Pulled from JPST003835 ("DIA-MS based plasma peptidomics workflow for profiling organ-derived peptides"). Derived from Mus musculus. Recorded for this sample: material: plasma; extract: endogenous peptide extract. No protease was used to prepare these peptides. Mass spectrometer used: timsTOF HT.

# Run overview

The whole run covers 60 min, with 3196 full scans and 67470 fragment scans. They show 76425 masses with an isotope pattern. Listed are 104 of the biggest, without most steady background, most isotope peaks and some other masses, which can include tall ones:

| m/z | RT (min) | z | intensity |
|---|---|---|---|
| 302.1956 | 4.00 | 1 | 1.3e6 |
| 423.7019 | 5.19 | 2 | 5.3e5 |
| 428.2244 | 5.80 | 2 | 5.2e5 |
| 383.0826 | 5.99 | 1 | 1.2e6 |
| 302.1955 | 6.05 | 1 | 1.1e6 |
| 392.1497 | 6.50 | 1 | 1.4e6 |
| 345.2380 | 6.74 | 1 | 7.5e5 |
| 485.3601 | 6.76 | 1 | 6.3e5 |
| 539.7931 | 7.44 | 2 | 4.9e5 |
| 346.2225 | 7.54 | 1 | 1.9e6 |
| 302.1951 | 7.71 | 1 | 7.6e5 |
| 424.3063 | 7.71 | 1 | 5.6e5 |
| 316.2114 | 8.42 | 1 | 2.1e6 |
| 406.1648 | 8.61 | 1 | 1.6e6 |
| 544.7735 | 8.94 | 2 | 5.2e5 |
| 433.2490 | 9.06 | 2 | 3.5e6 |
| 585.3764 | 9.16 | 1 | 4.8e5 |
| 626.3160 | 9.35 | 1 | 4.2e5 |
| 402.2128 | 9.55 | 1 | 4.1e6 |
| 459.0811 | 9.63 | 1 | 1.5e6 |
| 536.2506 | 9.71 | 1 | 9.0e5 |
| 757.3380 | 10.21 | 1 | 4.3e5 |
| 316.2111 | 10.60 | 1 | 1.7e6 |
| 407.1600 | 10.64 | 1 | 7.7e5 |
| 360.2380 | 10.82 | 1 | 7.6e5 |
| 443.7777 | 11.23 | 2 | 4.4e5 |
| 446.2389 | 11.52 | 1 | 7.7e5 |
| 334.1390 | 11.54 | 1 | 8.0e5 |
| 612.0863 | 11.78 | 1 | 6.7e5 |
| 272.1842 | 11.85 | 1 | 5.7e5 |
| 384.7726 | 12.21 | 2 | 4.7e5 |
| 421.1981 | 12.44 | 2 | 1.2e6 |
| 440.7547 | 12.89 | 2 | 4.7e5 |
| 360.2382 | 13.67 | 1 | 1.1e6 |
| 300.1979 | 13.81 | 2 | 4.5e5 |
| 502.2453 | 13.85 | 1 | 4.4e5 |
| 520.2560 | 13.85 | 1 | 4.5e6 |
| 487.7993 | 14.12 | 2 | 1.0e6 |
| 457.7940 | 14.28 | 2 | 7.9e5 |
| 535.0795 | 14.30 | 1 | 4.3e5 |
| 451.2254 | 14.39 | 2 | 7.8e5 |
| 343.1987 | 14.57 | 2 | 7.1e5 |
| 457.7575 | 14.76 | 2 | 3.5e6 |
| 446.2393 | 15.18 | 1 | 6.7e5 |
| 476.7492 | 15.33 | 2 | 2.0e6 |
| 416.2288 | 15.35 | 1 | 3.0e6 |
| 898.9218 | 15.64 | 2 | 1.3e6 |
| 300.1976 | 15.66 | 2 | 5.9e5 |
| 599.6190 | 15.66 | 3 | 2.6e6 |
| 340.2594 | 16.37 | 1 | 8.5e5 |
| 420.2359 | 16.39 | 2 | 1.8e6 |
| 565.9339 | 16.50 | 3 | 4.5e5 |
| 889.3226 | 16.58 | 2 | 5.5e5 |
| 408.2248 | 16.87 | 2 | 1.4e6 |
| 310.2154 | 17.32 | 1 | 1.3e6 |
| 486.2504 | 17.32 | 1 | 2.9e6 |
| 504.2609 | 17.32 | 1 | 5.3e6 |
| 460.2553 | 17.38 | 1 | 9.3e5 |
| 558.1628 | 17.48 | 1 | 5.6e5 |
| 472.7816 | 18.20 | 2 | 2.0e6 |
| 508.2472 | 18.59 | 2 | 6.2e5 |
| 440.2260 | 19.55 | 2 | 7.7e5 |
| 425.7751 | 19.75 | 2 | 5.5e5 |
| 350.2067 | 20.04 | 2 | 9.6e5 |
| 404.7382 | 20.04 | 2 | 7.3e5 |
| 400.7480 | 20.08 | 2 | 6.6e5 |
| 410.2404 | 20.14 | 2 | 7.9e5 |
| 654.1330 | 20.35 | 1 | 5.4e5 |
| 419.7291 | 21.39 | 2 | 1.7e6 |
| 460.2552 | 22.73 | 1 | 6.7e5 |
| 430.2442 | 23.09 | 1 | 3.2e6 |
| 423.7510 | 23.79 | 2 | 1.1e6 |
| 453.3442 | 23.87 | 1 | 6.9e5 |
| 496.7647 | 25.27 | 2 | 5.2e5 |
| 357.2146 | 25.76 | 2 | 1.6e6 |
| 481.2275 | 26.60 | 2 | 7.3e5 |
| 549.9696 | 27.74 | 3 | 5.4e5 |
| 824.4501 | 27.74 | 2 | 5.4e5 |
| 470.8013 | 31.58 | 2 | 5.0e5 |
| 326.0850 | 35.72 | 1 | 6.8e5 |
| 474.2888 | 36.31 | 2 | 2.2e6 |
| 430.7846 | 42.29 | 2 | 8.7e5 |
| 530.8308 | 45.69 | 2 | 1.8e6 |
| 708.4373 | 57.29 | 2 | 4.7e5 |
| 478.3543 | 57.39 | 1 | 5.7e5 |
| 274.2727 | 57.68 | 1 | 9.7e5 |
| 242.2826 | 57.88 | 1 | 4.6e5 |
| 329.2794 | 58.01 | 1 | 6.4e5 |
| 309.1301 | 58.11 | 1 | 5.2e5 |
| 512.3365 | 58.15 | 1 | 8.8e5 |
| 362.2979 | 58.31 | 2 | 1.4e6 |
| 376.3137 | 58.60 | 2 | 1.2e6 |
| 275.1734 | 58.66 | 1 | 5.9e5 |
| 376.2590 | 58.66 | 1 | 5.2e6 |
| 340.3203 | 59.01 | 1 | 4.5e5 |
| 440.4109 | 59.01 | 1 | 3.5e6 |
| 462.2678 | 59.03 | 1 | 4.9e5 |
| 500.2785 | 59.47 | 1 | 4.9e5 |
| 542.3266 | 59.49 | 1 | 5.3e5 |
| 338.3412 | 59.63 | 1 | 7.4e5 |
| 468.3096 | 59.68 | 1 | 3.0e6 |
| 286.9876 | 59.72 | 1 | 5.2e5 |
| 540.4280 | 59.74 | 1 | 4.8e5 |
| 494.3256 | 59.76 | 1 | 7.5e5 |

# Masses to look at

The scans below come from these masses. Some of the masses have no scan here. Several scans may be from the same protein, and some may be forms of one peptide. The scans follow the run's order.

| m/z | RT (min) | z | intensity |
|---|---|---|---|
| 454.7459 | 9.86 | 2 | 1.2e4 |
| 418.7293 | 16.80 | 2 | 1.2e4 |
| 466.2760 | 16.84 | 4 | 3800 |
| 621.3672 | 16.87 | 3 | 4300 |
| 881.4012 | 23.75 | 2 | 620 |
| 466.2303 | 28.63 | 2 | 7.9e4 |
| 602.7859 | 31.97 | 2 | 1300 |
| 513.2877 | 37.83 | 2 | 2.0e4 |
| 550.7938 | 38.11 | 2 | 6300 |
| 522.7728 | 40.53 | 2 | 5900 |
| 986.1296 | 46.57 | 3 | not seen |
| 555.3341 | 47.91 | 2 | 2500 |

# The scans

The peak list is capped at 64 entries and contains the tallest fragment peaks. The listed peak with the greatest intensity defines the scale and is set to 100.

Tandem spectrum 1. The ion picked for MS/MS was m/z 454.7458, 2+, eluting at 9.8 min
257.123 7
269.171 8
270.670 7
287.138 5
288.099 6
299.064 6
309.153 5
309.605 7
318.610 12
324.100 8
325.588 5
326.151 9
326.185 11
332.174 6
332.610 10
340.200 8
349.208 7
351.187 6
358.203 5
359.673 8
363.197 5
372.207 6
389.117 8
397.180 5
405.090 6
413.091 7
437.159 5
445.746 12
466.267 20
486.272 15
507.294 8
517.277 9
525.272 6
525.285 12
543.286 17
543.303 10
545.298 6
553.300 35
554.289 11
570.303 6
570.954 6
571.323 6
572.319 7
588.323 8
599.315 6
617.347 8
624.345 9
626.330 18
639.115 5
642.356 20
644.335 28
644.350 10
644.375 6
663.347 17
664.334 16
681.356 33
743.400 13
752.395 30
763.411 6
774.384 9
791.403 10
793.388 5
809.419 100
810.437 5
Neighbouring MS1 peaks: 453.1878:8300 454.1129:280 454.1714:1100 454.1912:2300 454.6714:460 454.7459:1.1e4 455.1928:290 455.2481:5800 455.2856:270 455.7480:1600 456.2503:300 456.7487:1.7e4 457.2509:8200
Peak labels: 809.419 y_8, 553.300 y_5, 681.356 y_6, 752.395 y_7, 466.267 y_4, 642.356 b_7, 663.347 y_6-H2O, 664.334 y_6-NH3, 743.400 b_8, 445.746 prec-H2O++, 554.289 b_6-NH3, 791.403 y_8-H2O, 624.345 b_7-H2O, 257.123 internal-GAQ, 372.207 b_8++, 332.174 y_6-H2O++, 571.323 b_6, 363.197 b_8-H2O++
Peptide call: VGAQSKATF
Probability correct: 0.99
Other contenders: none

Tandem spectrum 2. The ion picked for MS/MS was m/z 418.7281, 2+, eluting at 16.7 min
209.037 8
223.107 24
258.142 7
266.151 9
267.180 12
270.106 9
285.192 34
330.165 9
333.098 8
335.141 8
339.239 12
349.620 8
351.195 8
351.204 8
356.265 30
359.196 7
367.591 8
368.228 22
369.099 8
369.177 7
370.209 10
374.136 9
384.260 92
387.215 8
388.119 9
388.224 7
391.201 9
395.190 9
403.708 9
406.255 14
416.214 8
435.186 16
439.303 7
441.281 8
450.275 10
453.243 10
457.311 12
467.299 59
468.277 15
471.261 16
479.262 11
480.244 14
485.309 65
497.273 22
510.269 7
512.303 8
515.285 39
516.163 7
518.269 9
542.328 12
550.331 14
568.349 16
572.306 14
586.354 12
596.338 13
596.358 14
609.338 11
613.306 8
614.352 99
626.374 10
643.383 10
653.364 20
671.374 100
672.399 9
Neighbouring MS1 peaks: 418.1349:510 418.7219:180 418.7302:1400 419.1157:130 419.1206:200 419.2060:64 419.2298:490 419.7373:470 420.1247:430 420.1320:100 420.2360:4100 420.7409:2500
Peak labels: 671.374 b_7, 614.352 b_6, 384.260 b_4, 485.309 b_5, 467.299 b_5-H2O, 285.192 b_3, 356.265 a_4, 223.107 y_2, 653.364 b_7-H2O, 435.186 y_4-H2O, 468.277 b_5-NH3, 596.338 b_6-H2O, 267.180 b_3-H2O, 586.354 a_6, 457.311 a_5, 330.165 internal-VTE
Peptide call: KGVVTEGF
Probability correct: 0.95
Other contenders: none

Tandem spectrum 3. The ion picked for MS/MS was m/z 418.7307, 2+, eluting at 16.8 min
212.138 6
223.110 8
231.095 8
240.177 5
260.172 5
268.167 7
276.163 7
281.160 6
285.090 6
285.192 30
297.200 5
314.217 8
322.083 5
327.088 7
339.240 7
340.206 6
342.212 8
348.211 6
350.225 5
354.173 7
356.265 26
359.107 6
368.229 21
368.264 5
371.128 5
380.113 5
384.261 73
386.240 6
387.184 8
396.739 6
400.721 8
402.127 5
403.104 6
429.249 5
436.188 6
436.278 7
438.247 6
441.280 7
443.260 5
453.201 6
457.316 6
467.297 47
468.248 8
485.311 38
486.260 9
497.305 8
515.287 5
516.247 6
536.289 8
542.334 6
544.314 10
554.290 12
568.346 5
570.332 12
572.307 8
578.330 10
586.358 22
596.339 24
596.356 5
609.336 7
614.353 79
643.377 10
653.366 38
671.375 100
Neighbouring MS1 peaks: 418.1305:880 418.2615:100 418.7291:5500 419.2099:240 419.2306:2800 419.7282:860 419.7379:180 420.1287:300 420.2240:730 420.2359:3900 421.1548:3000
The same precursor as scan 2 and at about the same time. Recurring here: that scan's b_3, b_4, b_5, b_6, b_7 and y_2.
Peak labels: 671.375 b_7, 614.353 b_6, 384.261 b_4, 467.297 b_5-H2O, 653.366 b_7-H2O, 485.311 b_5, 285.192 b_3, 356.265 a_4, 596.339 b_6-H2O, 586.358 a_6, 643.377 a_7, 223.110 y_2, 268.167 b_3-NH3, 457.316 a_5, 453.201 y_4
Peptide call: KGVVTEGF
Probability correct: 0.95
Other contenders: none

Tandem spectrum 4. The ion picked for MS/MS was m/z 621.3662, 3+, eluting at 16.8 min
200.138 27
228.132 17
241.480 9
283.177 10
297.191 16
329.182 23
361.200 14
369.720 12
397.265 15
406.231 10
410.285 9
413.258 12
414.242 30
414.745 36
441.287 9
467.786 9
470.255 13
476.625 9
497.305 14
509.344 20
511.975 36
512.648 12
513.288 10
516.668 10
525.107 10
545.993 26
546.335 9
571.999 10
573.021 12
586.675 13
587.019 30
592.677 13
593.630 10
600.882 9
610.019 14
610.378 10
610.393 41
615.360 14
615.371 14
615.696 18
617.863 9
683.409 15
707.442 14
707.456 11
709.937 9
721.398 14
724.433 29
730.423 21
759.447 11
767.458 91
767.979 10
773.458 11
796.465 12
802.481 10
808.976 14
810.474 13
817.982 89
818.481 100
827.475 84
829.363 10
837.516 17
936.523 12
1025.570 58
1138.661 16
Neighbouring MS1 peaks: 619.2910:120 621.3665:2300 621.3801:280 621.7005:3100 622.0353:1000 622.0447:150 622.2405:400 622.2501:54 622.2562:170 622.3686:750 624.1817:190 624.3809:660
Peak labels: 818.481 y_17++ isotope, 767.458 y_16++, 817.982 y_17++, 827.475 y_9, 1025.570 y_11, 511.975 y_16+++, 414.242 y_9++, 724.433 b_7, 200.138 a_2, 329.182 b_3, 730.423 y_8, 509.344 internal-PAKVI, 615.696 prec-NH3+++, 228.132 b_2, 837.516 b_8, 297.191 internal-PAK, 1138.661 y_12, 683.409 y_14++, 808.976 y_17-H2O++, 615.360 prec-H2O+++, 283.177 internal-PGK, 513.288 y_11++, 467.786 b_9++, 709.937 y_15-H2O++
Peptide call: NITPAKVIPTPGKKGAAQA
Probability correct: 0.90
Other contenders: none

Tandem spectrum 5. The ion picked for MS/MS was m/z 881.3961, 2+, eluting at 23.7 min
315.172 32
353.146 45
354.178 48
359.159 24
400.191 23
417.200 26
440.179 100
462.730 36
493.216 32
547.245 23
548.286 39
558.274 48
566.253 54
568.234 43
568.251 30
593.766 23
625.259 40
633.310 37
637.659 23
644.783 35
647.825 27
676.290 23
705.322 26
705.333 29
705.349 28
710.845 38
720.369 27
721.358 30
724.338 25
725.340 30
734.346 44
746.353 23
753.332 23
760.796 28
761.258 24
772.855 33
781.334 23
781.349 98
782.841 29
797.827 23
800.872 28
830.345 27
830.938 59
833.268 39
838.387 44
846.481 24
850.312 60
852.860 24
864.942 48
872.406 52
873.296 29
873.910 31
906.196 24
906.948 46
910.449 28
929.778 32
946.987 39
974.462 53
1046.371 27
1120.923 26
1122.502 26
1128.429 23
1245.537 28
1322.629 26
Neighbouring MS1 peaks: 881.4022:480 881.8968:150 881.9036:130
Peak labels: 440.179 y_5, 781.349 y_19++, 558.274 b_7-H2O, 354.178 b_5-H2O, 353.146 y_4, 568.234 y_7, 625.259 y_8, 705.333 b_17++, 1322.629 b_16, 593.766 y_14++
Peptide call: SLGGGFGGGSRGFGGASGGGY
Probability correct: 0.90
Other contenders: none

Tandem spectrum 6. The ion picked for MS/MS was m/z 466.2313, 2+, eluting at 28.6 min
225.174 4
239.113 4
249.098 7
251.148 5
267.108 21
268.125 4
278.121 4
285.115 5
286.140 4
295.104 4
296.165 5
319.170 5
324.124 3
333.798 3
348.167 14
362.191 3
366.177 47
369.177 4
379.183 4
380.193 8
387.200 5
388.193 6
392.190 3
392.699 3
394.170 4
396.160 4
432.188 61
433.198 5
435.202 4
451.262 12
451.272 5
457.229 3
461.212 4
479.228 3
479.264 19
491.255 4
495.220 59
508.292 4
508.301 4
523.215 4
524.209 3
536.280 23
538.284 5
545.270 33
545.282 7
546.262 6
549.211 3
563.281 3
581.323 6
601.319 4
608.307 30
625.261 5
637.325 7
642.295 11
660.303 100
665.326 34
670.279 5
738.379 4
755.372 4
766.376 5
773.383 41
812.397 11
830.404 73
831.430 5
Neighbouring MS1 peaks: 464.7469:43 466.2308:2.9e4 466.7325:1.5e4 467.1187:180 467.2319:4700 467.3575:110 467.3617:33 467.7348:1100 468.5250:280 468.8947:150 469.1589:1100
Peak labels: 660.303 y_5, 830.404 y_7, 432.188 y_3, 495.220 internal-DLHE, 366.177 internal-DLH, 773.383 y_6, 545.270 y_4, 267.108 internal-HE, 479.264 internal-IDLH, 642.295 y_5-H2O, 812.397 y_7-H2O, 380.193 internal-LHE, 637.325 b_6, 249.098 internal-HE-H2O, 387.200 y_6++, 766.376 b_7, 251.148 internal-LH, 319.170 b_6++, 286.140 internal-GID, 738.379 a_7, 369.177 b_4-H2O, 755.372 y_6-H2O, 239.113 internal-HE-CO, 457.229 prec-H2O++
Peptide call: TGIDLHEF
Probability correct: 0.99
Other contenders: none

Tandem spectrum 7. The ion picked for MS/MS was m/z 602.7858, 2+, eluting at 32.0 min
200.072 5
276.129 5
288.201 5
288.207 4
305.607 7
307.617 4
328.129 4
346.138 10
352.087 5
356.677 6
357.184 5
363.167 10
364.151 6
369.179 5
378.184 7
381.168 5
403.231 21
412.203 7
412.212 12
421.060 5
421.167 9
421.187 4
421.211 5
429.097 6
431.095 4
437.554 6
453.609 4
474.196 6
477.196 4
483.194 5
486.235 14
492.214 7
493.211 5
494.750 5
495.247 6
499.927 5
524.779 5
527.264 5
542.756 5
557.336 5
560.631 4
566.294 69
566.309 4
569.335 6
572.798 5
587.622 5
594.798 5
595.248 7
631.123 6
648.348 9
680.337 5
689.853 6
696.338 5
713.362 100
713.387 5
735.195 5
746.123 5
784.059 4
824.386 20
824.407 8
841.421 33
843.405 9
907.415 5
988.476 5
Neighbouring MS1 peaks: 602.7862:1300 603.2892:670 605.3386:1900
Peak labels: 713.362 y_5, 566.294 y_4, 841.421 y_6, 403.231 y_3, 824.386 y_6-NH3, 486.235 y_7-NH3++, 412.212 y_6-H2O++, 363.167 internal-SFQ, 346.138 b_3-H2O, 492.214 b_4, 364.151 b_3, 474.196 b_4-H2O, 421.211 y_6++, 696.338 y_5-NH3, 357.184 y_5++, 288.201 y_2, 494.750 y_7++
Peptide call: ESFQFYDRL
Probability correct: 0.99
Other contenders: none

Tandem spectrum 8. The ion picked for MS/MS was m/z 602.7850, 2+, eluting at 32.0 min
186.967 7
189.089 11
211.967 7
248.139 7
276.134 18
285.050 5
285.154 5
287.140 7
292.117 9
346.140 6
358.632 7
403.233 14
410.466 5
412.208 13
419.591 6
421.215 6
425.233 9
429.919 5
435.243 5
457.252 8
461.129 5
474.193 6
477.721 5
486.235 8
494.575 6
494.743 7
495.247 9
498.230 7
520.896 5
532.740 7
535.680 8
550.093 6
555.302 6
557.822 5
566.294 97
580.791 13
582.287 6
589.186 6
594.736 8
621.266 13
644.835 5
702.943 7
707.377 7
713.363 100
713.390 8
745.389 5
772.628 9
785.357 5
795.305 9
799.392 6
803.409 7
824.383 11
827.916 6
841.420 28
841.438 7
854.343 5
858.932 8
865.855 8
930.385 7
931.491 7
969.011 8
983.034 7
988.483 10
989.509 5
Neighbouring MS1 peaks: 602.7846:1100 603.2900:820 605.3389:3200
Same precursor as scan 7 and at about the same time. Shared peaks include that scan's y_3, y_4, y_5, y_6, y_6++ and y_7++.
Peak labels: 713.363 y_5, 566.294 y_4, 841.420 y_6, 276.134 internal-FQ, 403.233 y_3, 621.266 b_5-H2O, 412.208 y_6-H2O++, 189.089 a_2, 988.483 y_7, 495.247 y_7++ isotope, 486.235 y_7-NH3++, 494.743 y_7++, 248.139 internal-FQ-CO, 346.140 b_3-H2O, 421.215 y_6++
Peptide call: ESFQFYDRL
Probability correct: 0.99
Other contenders: none

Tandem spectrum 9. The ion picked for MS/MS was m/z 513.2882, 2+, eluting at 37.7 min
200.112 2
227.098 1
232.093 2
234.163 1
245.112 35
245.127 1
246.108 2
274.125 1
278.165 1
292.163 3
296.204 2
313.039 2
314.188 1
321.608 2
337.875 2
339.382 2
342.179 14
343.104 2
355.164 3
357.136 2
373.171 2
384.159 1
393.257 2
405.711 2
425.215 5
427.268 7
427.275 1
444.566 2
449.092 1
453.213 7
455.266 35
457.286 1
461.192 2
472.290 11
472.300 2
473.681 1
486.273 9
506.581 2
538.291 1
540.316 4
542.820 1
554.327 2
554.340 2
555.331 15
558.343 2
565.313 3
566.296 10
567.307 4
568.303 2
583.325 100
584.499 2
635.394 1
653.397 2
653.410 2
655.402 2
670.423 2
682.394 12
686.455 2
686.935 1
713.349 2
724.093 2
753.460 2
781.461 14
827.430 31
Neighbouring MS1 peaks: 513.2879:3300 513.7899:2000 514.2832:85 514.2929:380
Peak labels: 583.325 internal-PPFLQ, 245.112 y_2, 455.266 internal-PPFL, 827.430 y_7, 781.461 b_7, 342.179 internal-PPF, 486.273 internal-PFLQ, 540.316 b_5, 355.164 y_3-H2O, 373.171 y_3, 653.397 b_6, 753.460 a_7, 713.349 y_6-NH3, 227.098 y_2-H2O, 635.394 b_6-H2O
Peptide call: VVPPFLQPE
Probability correct: 0.90
Other contenders: none

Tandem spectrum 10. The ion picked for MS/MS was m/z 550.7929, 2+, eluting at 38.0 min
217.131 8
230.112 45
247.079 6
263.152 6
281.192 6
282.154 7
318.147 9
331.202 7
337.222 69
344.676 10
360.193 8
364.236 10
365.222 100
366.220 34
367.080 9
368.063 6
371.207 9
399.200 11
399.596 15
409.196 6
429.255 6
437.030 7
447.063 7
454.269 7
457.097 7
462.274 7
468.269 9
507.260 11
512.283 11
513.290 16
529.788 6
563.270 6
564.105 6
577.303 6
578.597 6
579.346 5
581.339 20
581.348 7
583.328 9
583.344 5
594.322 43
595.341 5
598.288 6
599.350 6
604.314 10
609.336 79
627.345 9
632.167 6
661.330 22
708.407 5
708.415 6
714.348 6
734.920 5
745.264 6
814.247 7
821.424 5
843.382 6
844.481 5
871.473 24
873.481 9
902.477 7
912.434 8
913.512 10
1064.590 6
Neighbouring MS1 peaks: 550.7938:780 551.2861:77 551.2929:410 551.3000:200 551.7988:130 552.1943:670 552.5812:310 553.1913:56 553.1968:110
Peak labels: 609.336 internal-PFPGPI, 230.112 y_2, 594.322 y_6, 871.473 b_8, 661.330 b_6, 507.260 b_4, 399.200 internal-PFPG, 604.314 b_5, 360.193 b_3, 462.274 internal-PGPIP, 577.303 y_6-NH3, 821.424 y_8-NH3
Peptide call: VYPFPGPIPN
Probability correct: 0.85
Other contenders: none

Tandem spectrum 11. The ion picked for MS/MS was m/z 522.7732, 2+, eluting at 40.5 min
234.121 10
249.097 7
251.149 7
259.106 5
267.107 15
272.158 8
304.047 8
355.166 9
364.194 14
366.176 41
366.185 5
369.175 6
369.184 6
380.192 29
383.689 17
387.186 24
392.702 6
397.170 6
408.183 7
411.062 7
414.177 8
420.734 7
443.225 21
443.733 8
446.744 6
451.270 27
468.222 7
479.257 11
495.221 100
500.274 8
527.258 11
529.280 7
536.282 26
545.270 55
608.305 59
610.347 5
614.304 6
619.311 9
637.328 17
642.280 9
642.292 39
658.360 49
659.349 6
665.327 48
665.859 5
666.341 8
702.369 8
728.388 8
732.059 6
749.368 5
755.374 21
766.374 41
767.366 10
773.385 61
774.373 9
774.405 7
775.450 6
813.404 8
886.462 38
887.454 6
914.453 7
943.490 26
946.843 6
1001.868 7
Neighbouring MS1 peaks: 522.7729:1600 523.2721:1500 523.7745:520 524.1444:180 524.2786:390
Against scan 6, the neutral mass is about 113.08 Da heavier. Recurring here: scan 6's b_6 and b_7. Shifted by that mass, divided by the ion's charge: scan 6's y_3 to 545.270 (y_4 here), y_4 to 658.360 (y_5 here), y_5 to 773.385 (y_6 here), y_6 to 886.462 (y_7 here), y_6++ to 443.733 (y_7++ here).
Peak labels: 495.221 internal-DLHE, 773.385 y_6, 545.270 y_4, 658.360 y_5, 766.374 b_7, 366.176 internal-DLH, 886.462 y_7, 380.192 internal-LHE, 943.490 y_8, 387.186 b_4, 755.374 y_6-H2O, 637.328 b_6, 383.689 b_7++, 479.257 internal-IDLH, 527.258 y_4-H2O, 619.311 b_6-H2O, 500.274 b_5, 272.158 b_3, 414.177 internal-HEF, 443.733 y_7++, 369.175 b_4-H2O
Peptide call: TGIDLHEFL
Probability correct: 0.99
Other contenders: none

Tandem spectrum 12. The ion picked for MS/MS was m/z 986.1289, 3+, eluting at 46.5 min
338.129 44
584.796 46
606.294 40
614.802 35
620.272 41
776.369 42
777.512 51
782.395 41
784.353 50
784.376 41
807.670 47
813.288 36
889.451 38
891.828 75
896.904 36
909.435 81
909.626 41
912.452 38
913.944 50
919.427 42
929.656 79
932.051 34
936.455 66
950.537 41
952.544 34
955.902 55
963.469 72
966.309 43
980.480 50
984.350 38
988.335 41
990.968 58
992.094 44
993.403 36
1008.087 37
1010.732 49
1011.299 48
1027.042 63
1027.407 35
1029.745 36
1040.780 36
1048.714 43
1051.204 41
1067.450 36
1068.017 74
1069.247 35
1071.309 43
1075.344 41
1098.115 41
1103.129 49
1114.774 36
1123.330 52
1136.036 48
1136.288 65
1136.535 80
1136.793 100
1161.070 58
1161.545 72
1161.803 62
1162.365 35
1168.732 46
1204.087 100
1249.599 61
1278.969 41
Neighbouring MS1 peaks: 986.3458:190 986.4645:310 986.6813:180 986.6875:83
Peak labels: -
Peptide call: no reliable match

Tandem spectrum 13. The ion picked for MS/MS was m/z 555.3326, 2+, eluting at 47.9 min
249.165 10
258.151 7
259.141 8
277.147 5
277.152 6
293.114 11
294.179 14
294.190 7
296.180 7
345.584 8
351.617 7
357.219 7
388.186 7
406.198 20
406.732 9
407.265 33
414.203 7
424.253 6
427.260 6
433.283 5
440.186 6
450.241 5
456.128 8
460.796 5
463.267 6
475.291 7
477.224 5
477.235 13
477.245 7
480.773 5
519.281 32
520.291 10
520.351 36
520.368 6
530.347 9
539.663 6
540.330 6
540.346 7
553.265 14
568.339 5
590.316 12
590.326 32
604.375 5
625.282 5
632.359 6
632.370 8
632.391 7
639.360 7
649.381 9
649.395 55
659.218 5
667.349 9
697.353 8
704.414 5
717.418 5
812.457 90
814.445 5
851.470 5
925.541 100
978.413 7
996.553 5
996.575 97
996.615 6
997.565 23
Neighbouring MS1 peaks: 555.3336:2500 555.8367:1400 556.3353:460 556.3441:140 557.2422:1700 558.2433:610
Peak labels: 925.541 y_7, 996.575 y_8, 812.457 y_6, 649.395 y_5, 520.351 y_4, 407.265 y_3, 519.281 internal-IYEL, 406.198 internal-IYE, 294.179 y_2, 477.235 internal-AIYE, 590.316 b_5, 293.114 internal-YE, 406.732 y_6++, 632.370 y_5-NH3, 388.186 internal-IYE-H2O, 277.152 y_2-NH3, 463.267 y_7++
Peptide call: IAIYELLFK
Probability correct: 0.98
Other contenders: none

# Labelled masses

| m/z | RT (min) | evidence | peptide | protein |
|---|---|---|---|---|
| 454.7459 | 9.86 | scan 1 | VGAQSKATF | Itih1 |
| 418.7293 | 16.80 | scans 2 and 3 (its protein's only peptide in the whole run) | KGVVTEGF | Bod1l (rests on one peptide) |
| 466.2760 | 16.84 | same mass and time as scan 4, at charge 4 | NITPAKVIPTPGKKGAAQA | Ncl |
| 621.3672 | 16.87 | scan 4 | NITPAKVIPTPGKKGAAQA | Ncl |
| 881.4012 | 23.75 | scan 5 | SLGGGFGGGSRGFGGASGGGY | KRT9 of Homo sapiens (or a close relative), a contaminant |
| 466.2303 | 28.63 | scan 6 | TGIDLHEF | R3hdm2 |
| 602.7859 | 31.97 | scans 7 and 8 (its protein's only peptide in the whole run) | ESFQFYDRL | Gtf3c1 (rests on one peptide) |
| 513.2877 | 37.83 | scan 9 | VVPPFLQPE | CSN2 of Bos taurus, a contaminant |
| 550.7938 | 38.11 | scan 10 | VYPFPGPIPN | CSN2 of Bos taurus, a contaminant |
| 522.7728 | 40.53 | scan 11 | TGIDLHEFL | R3hdm2 |
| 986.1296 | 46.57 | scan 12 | no label | - |
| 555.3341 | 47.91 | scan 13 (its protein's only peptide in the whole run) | IAIYELLFK | Rps10 (rests on one peptide) |

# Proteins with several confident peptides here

- Scans 6 and 11: 2 peptides of R3H domain-containing protein 2 (R3hdm2, Q80TM6). These scans cover residues 150-158 of its 1044 residues.
- Scans 9 and 10: 2 peptides of Beta-casein (CSN2, P02666, Bos taurus), a common contaminant. These scans cover residues 74-83 and 98-106 of its 224 residues.